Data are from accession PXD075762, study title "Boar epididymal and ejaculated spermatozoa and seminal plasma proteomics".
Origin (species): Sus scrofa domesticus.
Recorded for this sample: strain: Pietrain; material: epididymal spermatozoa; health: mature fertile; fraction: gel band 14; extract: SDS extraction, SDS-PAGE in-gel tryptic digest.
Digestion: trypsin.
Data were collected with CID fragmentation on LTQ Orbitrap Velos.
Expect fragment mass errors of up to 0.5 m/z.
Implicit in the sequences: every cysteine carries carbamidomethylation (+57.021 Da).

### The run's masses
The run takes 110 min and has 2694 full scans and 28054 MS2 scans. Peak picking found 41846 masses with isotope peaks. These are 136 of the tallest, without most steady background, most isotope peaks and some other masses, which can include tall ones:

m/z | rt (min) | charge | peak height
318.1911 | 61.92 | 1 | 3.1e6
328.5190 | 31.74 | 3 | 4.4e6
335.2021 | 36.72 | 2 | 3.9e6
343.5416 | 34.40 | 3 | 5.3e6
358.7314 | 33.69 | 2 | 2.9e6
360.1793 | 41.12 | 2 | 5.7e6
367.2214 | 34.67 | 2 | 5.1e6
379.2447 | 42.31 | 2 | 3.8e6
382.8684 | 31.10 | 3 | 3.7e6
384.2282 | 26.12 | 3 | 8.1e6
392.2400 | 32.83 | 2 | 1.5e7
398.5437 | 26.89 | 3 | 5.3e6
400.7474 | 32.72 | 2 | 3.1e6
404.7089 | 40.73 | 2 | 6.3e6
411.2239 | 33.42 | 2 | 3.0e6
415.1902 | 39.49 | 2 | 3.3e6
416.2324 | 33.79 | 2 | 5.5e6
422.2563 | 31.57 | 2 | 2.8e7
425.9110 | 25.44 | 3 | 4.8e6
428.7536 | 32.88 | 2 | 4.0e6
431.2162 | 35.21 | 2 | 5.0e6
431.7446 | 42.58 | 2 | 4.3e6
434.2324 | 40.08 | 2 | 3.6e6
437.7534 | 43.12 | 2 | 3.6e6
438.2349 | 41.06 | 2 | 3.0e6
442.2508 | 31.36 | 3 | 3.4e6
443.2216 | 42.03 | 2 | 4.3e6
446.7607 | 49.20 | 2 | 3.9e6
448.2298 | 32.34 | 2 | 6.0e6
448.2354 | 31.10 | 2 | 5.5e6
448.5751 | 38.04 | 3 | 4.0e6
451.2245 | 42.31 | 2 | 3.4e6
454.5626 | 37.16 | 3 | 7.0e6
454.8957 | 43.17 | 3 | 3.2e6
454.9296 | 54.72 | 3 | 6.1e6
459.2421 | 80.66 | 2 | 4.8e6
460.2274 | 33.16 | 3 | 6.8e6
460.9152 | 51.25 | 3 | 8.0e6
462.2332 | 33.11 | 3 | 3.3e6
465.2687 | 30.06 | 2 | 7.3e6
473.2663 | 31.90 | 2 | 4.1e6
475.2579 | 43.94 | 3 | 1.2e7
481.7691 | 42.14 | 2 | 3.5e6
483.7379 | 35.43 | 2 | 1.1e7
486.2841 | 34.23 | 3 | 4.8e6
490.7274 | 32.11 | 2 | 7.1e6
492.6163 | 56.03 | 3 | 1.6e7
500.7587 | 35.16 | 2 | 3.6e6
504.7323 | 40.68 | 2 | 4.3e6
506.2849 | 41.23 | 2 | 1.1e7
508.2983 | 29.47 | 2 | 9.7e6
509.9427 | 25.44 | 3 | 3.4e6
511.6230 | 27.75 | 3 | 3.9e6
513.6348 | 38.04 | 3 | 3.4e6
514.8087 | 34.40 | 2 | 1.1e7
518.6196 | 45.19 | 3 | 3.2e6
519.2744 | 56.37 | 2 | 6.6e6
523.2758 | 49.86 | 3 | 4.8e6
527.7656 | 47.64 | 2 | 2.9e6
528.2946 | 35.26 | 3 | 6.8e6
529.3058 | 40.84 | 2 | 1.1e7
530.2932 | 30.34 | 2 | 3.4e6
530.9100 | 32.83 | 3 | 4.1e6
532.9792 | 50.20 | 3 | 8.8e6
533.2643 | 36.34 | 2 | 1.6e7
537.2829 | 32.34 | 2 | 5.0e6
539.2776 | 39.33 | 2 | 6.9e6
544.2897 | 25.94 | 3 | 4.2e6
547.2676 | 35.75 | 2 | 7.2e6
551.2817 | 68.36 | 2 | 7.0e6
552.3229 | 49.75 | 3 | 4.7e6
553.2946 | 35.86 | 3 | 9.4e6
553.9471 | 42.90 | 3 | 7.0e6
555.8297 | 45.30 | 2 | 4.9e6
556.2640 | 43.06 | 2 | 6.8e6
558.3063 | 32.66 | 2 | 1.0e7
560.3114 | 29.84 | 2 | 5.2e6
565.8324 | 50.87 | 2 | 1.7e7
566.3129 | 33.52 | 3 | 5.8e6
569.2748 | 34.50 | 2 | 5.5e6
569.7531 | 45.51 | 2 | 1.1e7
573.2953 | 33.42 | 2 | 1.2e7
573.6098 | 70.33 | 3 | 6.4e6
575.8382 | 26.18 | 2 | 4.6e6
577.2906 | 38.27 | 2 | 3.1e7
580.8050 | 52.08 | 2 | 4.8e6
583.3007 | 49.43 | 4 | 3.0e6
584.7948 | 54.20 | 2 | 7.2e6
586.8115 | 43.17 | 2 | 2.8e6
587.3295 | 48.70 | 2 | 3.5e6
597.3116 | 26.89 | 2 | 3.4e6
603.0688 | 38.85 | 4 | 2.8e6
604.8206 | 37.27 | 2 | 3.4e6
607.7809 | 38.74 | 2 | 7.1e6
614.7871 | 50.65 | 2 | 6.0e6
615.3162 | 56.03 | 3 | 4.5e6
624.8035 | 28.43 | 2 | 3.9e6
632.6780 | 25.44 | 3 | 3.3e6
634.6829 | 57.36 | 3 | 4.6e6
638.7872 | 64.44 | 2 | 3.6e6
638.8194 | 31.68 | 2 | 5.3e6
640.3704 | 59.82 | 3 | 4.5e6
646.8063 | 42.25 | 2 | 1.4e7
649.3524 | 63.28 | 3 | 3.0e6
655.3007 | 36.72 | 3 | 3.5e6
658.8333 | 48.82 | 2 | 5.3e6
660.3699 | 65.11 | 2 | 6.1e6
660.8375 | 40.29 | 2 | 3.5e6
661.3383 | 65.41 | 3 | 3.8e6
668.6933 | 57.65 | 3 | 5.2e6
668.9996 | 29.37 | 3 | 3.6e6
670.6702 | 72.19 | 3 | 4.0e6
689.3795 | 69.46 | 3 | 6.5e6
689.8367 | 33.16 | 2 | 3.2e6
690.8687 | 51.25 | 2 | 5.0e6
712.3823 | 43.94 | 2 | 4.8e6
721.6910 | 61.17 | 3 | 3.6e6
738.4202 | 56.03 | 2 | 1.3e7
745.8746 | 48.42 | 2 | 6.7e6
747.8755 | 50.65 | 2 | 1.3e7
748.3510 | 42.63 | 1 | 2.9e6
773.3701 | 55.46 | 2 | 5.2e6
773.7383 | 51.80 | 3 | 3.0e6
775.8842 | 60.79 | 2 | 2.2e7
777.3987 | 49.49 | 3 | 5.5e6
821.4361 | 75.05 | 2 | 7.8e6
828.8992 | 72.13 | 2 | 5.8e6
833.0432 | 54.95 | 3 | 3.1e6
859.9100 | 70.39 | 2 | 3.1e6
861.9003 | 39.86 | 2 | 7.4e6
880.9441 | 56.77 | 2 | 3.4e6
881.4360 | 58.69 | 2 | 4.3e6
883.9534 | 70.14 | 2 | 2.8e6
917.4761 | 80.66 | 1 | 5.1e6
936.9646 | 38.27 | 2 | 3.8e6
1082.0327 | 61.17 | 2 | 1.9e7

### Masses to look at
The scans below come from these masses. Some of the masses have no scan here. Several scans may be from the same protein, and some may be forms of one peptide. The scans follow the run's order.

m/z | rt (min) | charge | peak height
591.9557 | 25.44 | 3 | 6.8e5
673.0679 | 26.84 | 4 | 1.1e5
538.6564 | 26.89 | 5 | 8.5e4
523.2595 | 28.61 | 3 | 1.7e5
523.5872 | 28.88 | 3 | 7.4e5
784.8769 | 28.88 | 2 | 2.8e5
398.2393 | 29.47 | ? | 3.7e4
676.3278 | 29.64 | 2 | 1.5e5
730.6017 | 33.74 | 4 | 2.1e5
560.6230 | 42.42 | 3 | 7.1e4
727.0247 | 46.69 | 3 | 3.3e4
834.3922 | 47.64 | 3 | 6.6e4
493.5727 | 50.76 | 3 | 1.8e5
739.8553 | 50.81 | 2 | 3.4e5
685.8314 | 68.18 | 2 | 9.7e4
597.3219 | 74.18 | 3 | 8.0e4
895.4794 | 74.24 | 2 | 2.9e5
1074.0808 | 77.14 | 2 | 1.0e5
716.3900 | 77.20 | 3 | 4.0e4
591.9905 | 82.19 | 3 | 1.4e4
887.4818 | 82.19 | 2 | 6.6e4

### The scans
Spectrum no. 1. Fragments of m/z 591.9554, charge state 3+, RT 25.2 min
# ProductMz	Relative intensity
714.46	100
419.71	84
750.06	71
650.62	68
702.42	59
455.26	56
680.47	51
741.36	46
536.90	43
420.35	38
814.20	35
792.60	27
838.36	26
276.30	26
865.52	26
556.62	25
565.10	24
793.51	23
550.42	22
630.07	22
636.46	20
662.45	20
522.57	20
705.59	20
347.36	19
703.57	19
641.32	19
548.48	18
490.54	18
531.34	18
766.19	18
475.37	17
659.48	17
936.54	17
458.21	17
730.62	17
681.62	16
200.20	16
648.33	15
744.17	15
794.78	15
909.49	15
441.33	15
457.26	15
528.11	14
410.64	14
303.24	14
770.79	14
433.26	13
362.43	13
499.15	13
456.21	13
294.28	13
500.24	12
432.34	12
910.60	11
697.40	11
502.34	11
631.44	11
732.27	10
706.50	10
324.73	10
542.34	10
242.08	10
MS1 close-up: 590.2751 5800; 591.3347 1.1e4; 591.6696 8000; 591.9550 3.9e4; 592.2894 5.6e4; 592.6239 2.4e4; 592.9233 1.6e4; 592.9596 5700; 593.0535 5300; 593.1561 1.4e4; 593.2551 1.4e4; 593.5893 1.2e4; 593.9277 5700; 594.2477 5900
What each peak is: 276.30 y2, 294.28 b2, 347.36 y3, 362.43 b7^2, 419.71 b8^2, 455.26 b9^2, 457.26 y4-H2O, 475.37 y4, 536.90 b10^2, 648.33 b6-H2O, 650.62 b12^2, 697.40 y13^2, 702.42 y6, 703.57 y6 isotope, 714.46 b13^2, 750.06 b14^2, 814.20 b15^2, 838.36 b8, 865.52 y7, 909.49 b9, 936.54 y8
Top hit: HRSPSTGDAYNLQAKE
Confidence: 99%
Close rivals: n/a
Source protein: Uncharacterized protein (A0A8D1H4Y1)

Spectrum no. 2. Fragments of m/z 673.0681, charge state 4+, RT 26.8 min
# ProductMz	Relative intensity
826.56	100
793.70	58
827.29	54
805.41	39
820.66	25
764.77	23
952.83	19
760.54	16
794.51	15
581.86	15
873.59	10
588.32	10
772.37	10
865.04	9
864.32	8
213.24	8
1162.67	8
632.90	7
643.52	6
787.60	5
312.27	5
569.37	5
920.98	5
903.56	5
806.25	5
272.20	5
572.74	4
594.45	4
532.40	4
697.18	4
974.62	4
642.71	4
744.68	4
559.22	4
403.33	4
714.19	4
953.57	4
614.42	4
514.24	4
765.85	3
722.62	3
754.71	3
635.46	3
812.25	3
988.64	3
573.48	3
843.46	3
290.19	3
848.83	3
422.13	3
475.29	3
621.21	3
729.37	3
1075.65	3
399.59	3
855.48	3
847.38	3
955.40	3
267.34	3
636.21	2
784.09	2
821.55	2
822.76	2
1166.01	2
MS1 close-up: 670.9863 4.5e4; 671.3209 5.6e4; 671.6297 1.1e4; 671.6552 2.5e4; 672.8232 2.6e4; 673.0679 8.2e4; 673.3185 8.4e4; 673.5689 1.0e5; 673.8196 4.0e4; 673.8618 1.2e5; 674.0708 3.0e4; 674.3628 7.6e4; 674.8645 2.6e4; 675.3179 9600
What each peak is: 213.24 b2, 312.27 b3, 569.37 y4, 764.77 y19^3, 793.70 y20^3, 820.66 y21-H2O^3, 826.56 y21^3, 827.29 y6, 847.38 y13^2, 952.83 y15^2
Top hit: VLVSSDGKPLADKDYCNEEM(+15.99)KM(+15.99)K
Confidence: 99%
Close rivals: n/a
Source protein: Inactive ribonuclease-like protein 9 (RNASE9, A0A8D0YG19)

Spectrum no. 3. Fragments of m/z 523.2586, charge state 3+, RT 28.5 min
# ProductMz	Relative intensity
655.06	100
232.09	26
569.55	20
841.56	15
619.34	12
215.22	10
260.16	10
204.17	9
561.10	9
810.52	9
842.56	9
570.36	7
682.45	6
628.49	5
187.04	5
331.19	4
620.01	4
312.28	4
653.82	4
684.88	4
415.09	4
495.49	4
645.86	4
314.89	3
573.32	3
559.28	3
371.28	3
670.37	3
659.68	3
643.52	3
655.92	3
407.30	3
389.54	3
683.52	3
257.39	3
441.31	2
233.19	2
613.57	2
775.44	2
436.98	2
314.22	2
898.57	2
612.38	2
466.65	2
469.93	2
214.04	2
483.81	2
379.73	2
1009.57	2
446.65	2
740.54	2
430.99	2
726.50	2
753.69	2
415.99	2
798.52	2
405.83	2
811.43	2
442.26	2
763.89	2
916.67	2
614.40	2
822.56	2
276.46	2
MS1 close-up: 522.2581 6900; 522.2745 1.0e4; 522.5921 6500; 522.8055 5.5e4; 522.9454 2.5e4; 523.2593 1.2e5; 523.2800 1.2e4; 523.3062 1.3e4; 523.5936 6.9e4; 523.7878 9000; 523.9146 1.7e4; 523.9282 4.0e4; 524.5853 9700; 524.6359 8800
What each peak is: 232.09 a2, 260.16 b2, 312.28 y2, 331.19 b3, 379.73 b7^2, 405.83 y7^2, 441.31 y3, 559.28 b5, 561.10 y10-H2O^2, 569.55 y4 or y10^2, 612.38 b6-H2O, 619.34 y11^2, 655.06 y12^2, 682.45 y5, 683.52 y5 isotope, 810.52 y7, 811.43 y7 isotope, 1009.57 y9
Top hit: CVAVEAQGAIQEHR
Confidence: 99%
Close rivals: n/a
Source protein: Uncharacterized protein (A0A8D1H4Y1)

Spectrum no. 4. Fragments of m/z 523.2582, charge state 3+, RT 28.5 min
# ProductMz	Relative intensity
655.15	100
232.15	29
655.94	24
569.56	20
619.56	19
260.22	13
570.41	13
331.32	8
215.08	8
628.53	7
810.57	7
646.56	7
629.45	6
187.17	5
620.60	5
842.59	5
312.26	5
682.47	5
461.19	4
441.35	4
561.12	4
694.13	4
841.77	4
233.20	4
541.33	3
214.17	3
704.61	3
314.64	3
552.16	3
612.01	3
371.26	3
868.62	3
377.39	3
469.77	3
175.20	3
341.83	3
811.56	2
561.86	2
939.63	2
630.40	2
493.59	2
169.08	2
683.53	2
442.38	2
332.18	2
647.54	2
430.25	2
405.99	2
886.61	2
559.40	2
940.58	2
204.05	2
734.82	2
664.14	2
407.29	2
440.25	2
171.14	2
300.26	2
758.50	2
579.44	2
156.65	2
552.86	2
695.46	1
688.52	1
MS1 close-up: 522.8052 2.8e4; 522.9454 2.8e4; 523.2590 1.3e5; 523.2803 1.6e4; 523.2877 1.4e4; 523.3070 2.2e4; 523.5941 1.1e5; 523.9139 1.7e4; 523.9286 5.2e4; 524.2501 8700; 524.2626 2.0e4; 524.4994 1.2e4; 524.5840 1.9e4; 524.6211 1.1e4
Same precursor as scan 3 and at about the same time. The peaks in common include scan 3's b2, b3, y2, y3, y5, y7, y11^2 and y12^2.
What each peak is: 175.20 y1, 232.15 a2, 260.22 b2, 312.26 y2, 331.32 b3, 341.83 y5^2, 377.39 y6^2, 441.35 y3, 541.33 b5-H2O, 569.56 y4 or y10^2, 619.56 y11^2, 655.15 y12^2, 682.47 y5, 683.53 y5 isotope, 704.61 y13^2, 758.50 b7, 810.57 y7, 811.56 y7 isotope
Top hit: CVAVEAQGAIQEHR
Confidence: 99%
Close rivals: n/a
Source protein: Uncharacterized protein (A0A8D1H4Y1)

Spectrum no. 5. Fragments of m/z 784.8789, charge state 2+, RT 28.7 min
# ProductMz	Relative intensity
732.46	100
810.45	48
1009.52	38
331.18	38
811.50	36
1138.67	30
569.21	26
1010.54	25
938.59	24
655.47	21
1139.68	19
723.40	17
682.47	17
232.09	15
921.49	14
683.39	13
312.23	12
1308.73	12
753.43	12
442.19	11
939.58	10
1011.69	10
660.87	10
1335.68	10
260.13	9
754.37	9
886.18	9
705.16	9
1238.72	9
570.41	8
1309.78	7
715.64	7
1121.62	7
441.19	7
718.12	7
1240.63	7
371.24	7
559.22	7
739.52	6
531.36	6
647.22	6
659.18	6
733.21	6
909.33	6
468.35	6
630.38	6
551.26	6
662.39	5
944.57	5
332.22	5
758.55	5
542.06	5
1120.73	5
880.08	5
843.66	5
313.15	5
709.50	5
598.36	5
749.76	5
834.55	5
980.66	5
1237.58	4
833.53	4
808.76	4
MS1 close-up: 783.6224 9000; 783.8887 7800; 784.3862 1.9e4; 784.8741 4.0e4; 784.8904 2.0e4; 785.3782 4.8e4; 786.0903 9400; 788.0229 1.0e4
Against scan 3, this peptide measures about 0.99 Da heavier. Shared peaks include that scan's b2, b3, b5, y2, y3, y5, y7 and y12^2.
What each peak is: 232.09 a2, 260.13 b2, 312.23 y2, 331.18 b3, 441.19 y3, 531.36 a5, 551.26 y4-H2O, 559.22 b5, 569.21 y4, 630.38 b6, 655.47 y12^2, 682.47 y5, 705.16 y13^2, 753.43 y6, 810.45 y7, 921.49 y8-H2O, 1010.54 y9, 1011.69 y9 isotope, 1121.62 y10-H2O, 1238.72 y11, 1240.63 b12-NH3
Top hit: CVAVEAQ(+0.98)GAIQEHR
Confidence: 60%
Close rivals: CVAVEAQGAIQ(+0.98)EHR (15%); CVAVEAQGAIQEHR selected as M+1 (5%)
Source protein: Uncharacterized protein (A0A8D1H4Y1)

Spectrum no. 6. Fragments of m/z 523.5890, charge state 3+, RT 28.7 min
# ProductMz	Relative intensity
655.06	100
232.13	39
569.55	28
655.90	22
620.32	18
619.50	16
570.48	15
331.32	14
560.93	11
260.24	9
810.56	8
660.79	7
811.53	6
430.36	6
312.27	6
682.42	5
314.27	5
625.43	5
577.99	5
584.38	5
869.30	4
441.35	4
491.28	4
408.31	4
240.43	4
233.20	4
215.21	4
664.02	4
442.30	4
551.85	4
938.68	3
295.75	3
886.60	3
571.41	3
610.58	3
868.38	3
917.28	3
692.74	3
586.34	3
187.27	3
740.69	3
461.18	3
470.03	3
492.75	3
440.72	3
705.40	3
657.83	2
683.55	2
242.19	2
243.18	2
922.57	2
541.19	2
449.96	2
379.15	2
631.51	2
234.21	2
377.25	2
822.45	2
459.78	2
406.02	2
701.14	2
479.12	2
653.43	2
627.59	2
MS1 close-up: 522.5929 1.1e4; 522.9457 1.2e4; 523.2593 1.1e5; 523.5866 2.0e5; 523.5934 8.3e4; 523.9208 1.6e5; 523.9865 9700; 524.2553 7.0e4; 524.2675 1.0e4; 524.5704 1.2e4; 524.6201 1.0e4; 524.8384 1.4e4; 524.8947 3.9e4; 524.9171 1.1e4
What each peak is: 232.13 a2, 242.19 b2-H2O, 260.24 b2, 312.27 y2, 331.32 b3, 430.36 b4, 441.35 y3, 569.55 y4, 655.06 y12^2, 682.42 y5, 683.55 y5 isotope, 810.56 y7
Top hit: CVAVEAQ(+0.98)GAIQEHR
Confidence: 40%
Close rivals: CVAVEAQGAIQEHR selected as M+1 (30%); CVAVEAQGAIQ(+0.98)EHR (15%)
Source protein: Uncharacterized protein (A0A8D1H4Y1)

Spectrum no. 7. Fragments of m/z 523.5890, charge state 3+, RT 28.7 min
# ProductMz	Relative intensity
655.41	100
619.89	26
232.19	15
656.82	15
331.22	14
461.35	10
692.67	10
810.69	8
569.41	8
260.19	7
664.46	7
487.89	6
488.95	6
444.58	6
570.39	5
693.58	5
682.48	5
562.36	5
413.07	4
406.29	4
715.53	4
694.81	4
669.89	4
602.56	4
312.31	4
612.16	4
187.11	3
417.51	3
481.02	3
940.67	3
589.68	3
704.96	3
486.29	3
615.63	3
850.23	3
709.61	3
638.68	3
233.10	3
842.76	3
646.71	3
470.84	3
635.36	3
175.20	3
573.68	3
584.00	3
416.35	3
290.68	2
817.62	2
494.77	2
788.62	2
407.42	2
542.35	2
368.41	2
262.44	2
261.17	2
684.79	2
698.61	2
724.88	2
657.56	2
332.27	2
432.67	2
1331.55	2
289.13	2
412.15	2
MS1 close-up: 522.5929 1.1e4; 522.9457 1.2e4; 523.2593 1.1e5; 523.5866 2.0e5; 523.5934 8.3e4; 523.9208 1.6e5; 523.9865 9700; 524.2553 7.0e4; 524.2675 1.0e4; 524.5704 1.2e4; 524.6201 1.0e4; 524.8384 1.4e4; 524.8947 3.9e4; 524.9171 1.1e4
Relative to scan 3, the neutral mass is about 0.99 Da heavier. Recurring here: that scan's b2, b3, y2, y5, y7 and y12^2.
What each peak is: 175.20 y1, 232.19 a2, 260.19 b2, 312.31 y2, 331.22 b3, 461.35 y8-H2O^2, 569.41 y4, 619.89 y11^2, 655.41 y12^2, 664.46 y5-H2O, 682.48 y5, 704.96 y13^2, 810.69 y7
Top hit: CVAVEAQ(+0.98)GAIQEHR
Confidence: 90%
Close rivals: n/a
Source protein: Uncharacterized protein (A0A8D1H4Y1)

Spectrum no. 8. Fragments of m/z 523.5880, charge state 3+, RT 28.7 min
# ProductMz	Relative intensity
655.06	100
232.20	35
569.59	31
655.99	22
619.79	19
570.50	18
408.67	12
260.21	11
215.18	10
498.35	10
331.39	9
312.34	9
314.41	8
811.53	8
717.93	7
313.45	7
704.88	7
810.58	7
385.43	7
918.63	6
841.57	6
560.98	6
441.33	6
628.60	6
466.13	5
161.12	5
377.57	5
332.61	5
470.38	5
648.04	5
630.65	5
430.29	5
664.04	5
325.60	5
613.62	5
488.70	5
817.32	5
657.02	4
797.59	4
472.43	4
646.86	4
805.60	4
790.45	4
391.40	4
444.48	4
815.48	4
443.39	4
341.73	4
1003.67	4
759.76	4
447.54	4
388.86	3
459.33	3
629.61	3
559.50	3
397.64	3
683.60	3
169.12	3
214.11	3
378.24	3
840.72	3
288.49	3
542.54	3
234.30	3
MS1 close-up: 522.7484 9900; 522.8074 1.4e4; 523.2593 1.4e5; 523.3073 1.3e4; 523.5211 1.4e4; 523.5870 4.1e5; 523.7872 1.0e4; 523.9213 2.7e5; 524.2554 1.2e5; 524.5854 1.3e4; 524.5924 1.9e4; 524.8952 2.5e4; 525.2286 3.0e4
The same precursor as scan 7 and at about the same time. Shared peaks include scan 7's b2, b3, y2, y4, y7, y11^2 and y12^2.
What each peak is: 232.20 a2, 260.21 b2, 312.34 y2, 331.39 b3, 408.67 b8^2, 430.29 b4, 441.33 y3, 559.50 b5, 569.59 y4, 619.79 y11^2, 655.06 y12^2, 810.58 y7
Top hit: CVAVEAQ(+0.98)GAIQEHR
Confidence: 80%
Close rivals: CVAVEAQGAIQ(+0.98)EHR (15%)
The fragments leave the site open.
Source protein: Uncharacterized protein (A0A8D1H4Y1)

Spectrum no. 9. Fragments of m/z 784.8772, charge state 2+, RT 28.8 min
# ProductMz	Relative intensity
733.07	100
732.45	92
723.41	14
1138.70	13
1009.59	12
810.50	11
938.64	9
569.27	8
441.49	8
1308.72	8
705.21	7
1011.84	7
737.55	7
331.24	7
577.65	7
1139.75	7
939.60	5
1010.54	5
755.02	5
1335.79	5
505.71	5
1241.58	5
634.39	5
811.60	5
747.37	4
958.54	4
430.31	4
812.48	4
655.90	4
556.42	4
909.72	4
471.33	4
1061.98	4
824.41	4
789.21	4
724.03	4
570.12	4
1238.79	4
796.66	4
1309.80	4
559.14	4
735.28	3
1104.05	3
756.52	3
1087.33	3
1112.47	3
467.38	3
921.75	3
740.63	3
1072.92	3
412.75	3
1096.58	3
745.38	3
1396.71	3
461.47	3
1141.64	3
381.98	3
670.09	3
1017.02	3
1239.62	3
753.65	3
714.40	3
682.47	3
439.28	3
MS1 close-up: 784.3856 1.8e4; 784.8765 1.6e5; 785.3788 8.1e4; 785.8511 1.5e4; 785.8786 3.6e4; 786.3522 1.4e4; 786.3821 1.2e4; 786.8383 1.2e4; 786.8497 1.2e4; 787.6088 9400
The same neutral mass as scan 7, at another charge and at about the same time. The peaks in common include scan 7's b3, y4, y5 and y7.
What each peak is: 331.24 b3, 430.31 b4, 441.49 y3, 569.27 y4, 570.12 y4 isotope, 682.47 y5, 753.65 y6, 810.50 y7, 811.60 y7 isotope, 1238.79 y11
Top hit: CVAVEAQ(+0.98)GAIQEHR
Confidence: 85%
Close rivals: n/a
Source protein: Uncharacterized protein (A0A8D1H4Y1)

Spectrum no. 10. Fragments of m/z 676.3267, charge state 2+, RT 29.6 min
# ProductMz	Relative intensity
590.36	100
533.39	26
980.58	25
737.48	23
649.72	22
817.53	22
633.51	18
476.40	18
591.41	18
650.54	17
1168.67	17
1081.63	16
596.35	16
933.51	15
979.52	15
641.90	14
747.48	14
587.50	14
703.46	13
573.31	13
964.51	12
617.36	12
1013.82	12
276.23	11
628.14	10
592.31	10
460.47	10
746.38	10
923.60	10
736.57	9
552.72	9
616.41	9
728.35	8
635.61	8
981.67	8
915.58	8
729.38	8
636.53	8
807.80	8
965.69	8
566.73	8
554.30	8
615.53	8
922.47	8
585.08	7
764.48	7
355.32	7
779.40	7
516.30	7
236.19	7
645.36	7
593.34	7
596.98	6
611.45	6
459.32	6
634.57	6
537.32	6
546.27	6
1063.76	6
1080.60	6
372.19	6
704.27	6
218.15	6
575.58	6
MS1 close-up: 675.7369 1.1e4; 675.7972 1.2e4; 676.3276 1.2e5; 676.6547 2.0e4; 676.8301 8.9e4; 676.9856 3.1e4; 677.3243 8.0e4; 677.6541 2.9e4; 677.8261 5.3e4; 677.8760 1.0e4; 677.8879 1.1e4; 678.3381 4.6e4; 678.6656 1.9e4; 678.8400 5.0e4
What each peak is: 218.15 y2, 355.32 b4-H2O, 459.32 y4, 573.31 y5, 616.41 b7, 736.57 y6, 779.40 b8, 922.47 y8, 979.52 y9, 1080.60 y10
Top hit: SPSTGDAYNLQAK
Confidence: 90%
Close rivals: n/a
Source protein: Uncharacterized protein (A0A8D1H4Y1)

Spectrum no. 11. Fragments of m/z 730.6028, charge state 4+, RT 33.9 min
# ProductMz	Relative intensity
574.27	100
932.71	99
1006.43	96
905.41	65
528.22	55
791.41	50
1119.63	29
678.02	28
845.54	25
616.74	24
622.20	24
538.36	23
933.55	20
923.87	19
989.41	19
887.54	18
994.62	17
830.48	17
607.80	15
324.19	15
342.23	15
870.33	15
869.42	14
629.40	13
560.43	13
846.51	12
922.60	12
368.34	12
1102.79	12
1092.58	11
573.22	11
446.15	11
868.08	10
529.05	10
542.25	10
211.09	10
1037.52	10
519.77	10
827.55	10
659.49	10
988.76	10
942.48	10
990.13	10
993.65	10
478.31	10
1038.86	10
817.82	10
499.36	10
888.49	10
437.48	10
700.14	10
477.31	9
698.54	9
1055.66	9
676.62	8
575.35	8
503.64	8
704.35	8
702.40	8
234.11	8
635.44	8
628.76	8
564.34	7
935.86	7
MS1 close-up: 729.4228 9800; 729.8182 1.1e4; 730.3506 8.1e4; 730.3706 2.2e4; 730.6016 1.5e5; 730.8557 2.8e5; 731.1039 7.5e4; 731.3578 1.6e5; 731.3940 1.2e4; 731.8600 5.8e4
What each peak is: 528.22 y9^2, 629.40 y5 or b5, 702.40 b12-H2O^2, 817.82 b14^2, 827.55 y7-H2O, 845.54 y7, 846.51 y7 isotope, 868.08 b15^2, 932.71 b16^2, 935.86 y24^3, 942.48 b8, 989.41 y17^2, 1037.52 b18^2 or y9-H2O, 1055.66 y9
Top hit: LM(+15.99)DRPSPEPERPPDTEPLESPQQEK selected as M+1
Confidence: 65%
Close rivals: LMDRPSP(+15.99)EPERPPDTEPLESPQQEK selected as M+1 (15%)
The fragments leave the site open.
Source protein: Uncharacterized protein (A0A8D1H4Y1), if the peptide is right

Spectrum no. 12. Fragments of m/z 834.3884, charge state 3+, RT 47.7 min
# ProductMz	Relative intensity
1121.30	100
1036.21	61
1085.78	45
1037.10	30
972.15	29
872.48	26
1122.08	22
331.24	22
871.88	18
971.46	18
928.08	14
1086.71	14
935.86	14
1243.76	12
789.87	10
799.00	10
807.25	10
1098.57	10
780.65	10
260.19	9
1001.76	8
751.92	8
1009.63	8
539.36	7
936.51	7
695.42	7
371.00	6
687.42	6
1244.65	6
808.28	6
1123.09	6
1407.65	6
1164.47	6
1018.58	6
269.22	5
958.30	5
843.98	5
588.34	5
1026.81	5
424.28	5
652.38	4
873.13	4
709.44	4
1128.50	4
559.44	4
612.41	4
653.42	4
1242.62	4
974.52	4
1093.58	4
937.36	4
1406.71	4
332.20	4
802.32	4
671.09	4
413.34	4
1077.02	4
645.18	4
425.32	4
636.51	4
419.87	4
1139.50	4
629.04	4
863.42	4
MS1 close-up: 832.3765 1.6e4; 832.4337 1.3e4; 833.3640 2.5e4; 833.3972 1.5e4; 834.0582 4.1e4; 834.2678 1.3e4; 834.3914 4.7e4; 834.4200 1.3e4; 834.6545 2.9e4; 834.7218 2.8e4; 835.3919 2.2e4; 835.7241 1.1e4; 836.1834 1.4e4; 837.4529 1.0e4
Compared with scan 7, the neutral mass is about 932.40 Da heavier. The peaks in common include that scan's b2 and b3. Shifted by that mass, divided by the ion's charge: that scan's y11^2 to 1085.78 (y18^2 here), y12^2 to 1121.30 (y19^2 here).
What each peak is: 260.19 b2, 331.24 b3, 559.44 b5, 687.42 y10^2, 751.92 y11^2, 843.98 y13^2, 872.48 y14^2, 936.51 y15^2, 972.15 y16^2, 1001.76 b18-H2O^2, 1036.21 y17^2, 1085.78 y18^2, 1121.30 y19^2, 1128.50 b11
Top hit: CVAVEAQGAIQ(+0.98)EHREWGPCFR
Confidence: 95%
Close rivals: n/a
Source protein: Uncharacterized protein (A0A8D1H4Y1)

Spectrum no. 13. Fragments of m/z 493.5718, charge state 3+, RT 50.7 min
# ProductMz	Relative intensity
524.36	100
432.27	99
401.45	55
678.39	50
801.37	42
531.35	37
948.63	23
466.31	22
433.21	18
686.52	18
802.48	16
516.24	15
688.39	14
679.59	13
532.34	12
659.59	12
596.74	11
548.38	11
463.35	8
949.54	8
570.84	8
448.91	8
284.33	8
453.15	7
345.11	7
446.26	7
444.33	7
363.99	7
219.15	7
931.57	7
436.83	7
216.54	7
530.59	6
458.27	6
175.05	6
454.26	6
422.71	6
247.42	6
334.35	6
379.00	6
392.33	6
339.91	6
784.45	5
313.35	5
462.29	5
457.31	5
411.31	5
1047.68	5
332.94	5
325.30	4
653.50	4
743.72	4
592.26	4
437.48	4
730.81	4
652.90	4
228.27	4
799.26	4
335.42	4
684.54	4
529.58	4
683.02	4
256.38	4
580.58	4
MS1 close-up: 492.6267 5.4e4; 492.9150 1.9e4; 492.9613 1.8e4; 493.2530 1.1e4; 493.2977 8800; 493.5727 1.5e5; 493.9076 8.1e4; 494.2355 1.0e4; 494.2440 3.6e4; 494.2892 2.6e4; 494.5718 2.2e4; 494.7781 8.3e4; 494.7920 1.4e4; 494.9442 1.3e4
What each peak is: 339.91 y5^2, 401.45 b6^2, 411.31 b3, 432.27 y3, 433.21 y3 isotope, 524.36 b8^2, 531.35 y4, 532.34 y4 isotope, 652.90 b10^2, 678.39 y5, 679.59 y5 isotope, 688.39 b5, 784.45 b6-NH3, 801.37 b6, 802.48 b6 isotope, 948.63 b7, 949.54 b7 isotope, 1047.68 b8
Top hit: HICYNLFVPCR
Confidence: 99%
Close rivals: n/a
Source protein: Inactive ribonuclease-like protein 9 (RNASE9, A0A8D0YG19)

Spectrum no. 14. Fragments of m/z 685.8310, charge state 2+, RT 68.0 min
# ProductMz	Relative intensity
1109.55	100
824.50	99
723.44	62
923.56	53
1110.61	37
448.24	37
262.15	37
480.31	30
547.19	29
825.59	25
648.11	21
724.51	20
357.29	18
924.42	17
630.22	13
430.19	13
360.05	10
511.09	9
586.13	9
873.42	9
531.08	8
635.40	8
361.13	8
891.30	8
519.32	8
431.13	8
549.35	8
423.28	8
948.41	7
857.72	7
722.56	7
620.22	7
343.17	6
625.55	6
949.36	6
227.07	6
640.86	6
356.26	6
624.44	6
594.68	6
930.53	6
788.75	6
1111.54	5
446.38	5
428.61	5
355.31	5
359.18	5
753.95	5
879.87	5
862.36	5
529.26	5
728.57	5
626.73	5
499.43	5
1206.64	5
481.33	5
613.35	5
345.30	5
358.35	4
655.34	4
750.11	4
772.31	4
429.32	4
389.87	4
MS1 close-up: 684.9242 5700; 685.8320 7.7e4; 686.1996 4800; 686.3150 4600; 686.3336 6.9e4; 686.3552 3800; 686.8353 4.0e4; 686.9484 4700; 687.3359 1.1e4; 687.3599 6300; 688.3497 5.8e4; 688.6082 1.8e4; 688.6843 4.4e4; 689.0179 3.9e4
What each peak is: 262.15 y2 or b3, 359.18 b4, 430.19 b5, 448.24 y4, 529.26 y5-H2O, 547.19 y5, 824.50 b9, 825.59 b9 isotope, 923.56 b10, 1109.55 y11, 1110.61 y11 isotope
Top hit: SSSPAPAEPVDASR
Confidence: 85%
Close rivals: n/a
Source protein: BAI1 associated protein 3 (BAIAP3, A0A8D1A9J0)

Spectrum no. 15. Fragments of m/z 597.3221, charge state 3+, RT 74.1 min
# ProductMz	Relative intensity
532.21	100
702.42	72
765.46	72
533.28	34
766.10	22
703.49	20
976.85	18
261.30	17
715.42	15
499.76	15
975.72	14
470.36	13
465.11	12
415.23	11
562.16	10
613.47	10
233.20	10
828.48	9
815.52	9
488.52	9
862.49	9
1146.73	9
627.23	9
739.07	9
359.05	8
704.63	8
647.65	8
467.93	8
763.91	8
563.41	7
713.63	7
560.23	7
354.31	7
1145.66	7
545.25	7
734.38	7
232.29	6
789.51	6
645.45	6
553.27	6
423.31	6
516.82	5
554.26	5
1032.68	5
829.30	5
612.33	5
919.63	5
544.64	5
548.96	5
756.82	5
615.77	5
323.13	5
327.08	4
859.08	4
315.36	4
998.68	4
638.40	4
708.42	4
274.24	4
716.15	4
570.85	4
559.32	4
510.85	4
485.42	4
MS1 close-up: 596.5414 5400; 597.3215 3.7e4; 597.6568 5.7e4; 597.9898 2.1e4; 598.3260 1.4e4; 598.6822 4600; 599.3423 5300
What each peak is: 233.20 a2, 261.30 b2, 465.11 y8^2, 488.52 b9^2, 532.21 y4, 533.28 y4 isotope, 560.23 b5, 645.45 y5, 702.42 y6, 703.49 y6 isotope, 734.38 b7, 765.46 y14^2, 815.52 y7, 862.49 b8, 975.72 b9, 1145.66 b11
Top hit: FLPDSSSQILGLPLM(+15.99)R
Confidence: 99%
Close rivals: n/a
Source protein: Polycystin family receptor for egg jelly (A0A8D0Z542)

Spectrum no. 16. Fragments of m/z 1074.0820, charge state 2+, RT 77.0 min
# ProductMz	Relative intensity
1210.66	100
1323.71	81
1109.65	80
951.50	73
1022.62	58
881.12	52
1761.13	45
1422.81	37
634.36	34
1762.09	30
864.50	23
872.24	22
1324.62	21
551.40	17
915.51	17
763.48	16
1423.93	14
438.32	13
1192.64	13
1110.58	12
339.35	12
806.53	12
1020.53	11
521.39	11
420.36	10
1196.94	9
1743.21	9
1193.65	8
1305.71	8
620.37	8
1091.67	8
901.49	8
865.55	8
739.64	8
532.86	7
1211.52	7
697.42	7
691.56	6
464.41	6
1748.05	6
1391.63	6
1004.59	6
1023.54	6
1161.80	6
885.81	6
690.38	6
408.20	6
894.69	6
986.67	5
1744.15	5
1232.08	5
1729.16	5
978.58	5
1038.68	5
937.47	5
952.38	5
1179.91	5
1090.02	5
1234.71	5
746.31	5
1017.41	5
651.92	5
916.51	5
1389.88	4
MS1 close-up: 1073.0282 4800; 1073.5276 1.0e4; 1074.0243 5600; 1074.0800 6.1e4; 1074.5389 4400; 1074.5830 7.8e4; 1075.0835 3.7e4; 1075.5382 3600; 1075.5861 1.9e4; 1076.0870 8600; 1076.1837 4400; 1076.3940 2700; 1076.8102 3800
What each peak is: 420.36 y4, 634.36 y6, 697.42 a7, 763.48 y7, 806.53 b8-H2O, 864.50 y8, 865.55 y8 isotope, 872.24 y17-H2O^2, 881.12 y17^2, 951.50 y9, 952.38 y9 isotope, 1004.59 y10-H2O, 1020.53 b10-H2O, 1022.62 y10, 1023.54 y10 isotope, 1038.68 b10, 1091.67 y11-H2O, 1109.65 y11, 1110.58 y11 isotope, 1192.64 y12-H2O, 1196.94 b12, 1210.66 y12, 1211.52 y12 isotope, 1305.71 y13-H2O, 1323.71 y13, 1324.62 y13 isotope, 1422.81 y14, 1423.93 y14 isotope, 1761.13 y17, 1762.09 y17 isotope
Top hit: SVSIPQIVLTSASTETLTGSR
Confidence: 99%
Close rivals: n/a
Source protein: Uncharacterized protein (A0A8D1H4Y1)

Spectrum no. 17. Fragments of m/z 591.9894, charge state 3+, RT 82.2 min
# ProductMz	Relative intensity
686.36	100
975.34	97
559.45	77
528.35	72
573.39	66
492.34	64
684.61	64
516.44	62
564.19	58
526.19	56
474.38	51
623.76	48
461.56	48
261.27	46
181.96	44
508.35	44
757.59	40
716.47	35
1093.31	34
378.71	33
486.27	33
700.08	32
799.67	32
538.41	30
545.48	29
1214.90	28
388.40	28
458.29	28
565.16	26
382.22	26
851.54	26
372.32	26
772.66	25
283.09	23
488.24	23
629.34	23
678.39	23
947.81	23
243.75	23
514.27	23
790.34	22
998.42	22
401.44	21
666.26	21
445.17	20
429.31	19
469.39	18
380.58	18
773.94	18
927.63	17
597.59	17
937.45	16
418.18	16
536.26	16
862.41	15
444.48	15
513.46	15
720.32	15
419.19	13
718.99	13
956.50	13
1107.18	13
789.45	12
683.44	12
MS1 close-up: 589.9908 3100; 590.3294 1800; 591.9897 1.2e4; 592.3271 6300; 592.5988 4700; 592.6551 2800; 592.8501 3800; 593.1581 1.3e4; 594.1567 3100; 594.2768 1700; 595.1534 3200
Relative to scan 15, the neutral mass is about 16.00 Da lighter. Recurring here: scan 15's b2, b8 and b9^2. Moved by the same mass, divided by the ion's charge: that scan's y4 to 516.44, y6 to 686.36, y7 to 799.67, y14^2 to 757.59.
What each peak is: 261.27 b2, 488.24 b9^2, 516.44 y4, 564.19 y10^2 or b11-H2O^2, 573.39 b11^2, 629.34 y5 or b6-H2O, 678.39 b13^2, 686.36 y6, 716.47 b7-H2O, 757.59 y14^2, 799.67 y7, 862.41 b8, 1214.90 y11
Top hit: FLPDSSSQILGLPLMR
Confidence: 99%
Close rivals: n/a
Source protein: Polycystin family receptor for egg jelly (A0A8D0Z542)

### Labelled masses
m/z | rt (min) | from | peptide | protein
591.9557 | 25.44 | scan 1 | HRSPSTGDAYNLQAKE | Uncharacterized protein (A0A8D1H4Y1)
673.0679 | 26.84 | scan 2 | VLVSSDGKPLADKDYCNEEM(+15.99)KM(+15.99)K | RNASE9
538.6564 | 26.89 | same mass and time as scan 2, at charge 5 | VLVSSDGKPLADKDYCNEEM(+15.99)KM(+15.99)K | RNASE9
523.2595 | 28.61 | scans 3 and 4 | CVAVEAQGAIQEHR | Uncharacterized protein (A0A8D1H4Y1)
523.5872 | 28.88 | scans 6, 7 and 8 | CVAVEAQ(+0.98)GAIQEHR | Uncharacterized protein (A0A8D1H4Y1)
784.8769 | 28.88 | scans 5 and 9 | CVAVEAQ(+0.98)GAIQEHR | Uncharacterized protein (A0A8D1H4Y1)
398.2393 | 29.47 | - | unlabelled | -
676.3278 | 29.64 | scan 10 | SPSTGDAYNLQAK | Uncharacterized protein (A0A8D1H4Y1)
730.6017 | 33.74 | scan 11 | LM(+15.99)DRPSPEPERPPDTEPLESPQQEK selected as M+1 (uncertain) | Uncharacterized protein (A0A8D1H4Y1), if the peptide is right
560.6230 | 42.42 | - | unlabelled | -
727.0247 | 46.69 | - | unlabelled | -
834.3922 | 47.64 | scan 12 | CVAVEAQGAIQ(+0.98)EHREWGPCFR | Uncharacterized protein (A0A8D1H4Y1)
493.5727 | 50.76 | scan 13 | HICYNLFVPCR | RNASE9
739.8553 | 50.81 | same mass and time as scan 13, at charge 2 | HICYNLFVPCR | RNASE9
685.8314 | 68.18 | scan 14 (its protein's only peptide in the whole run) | SSSPAPAEPVDASR | BAIAP3 (rests on one peptide)
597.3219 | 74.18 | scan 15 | FLPDSSSQILGLPLM(+15.99)R | Polycystin family receptor for egg jelly (A0A8D0Z542)
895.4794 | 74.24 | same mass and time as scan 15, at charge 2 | FLPDSSSQILGLPLM(+15.99)R | Polycystin family receptor for egg jelly (A0A8D0Z542)
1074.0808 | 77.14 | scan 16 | SVSIPQIVLTSASTETLTGSR | Uncharacterized protein (A0A8D1H4Y1)
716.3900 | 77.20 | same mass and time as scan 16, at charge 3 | SVSIPQIVLTSASTETLTGSR | Uncharacterized protein (A0A8D1H4Y1)
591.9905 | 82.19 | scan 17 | FLPDSSSQILGLPLMR | Polycystin family receptor for egg jelly (A0A8D0Z542)
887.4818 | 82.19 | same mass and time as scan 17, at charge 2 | FLPDSSSQILGLPLMR | Polycystin family receptor for egg jelly (A0A8D0Z542)

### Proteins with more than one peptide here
- Scans 1, 3, 4, 5, 6, 7, 8, 9, 10, 12 and 16: 5 peptides of Uncharacterized protein (A0A8D1H4Y1). These scans cover residues 79-136 of its 136 residues. Scan 11 may belong here too.
- Scans 2 and 13: 2 peptides of Inactive ribonuclease-like protein 9 (RNASE9, A0A8D0YG19). These scans cover residues 101-123 and 147-157 of its 221 residues.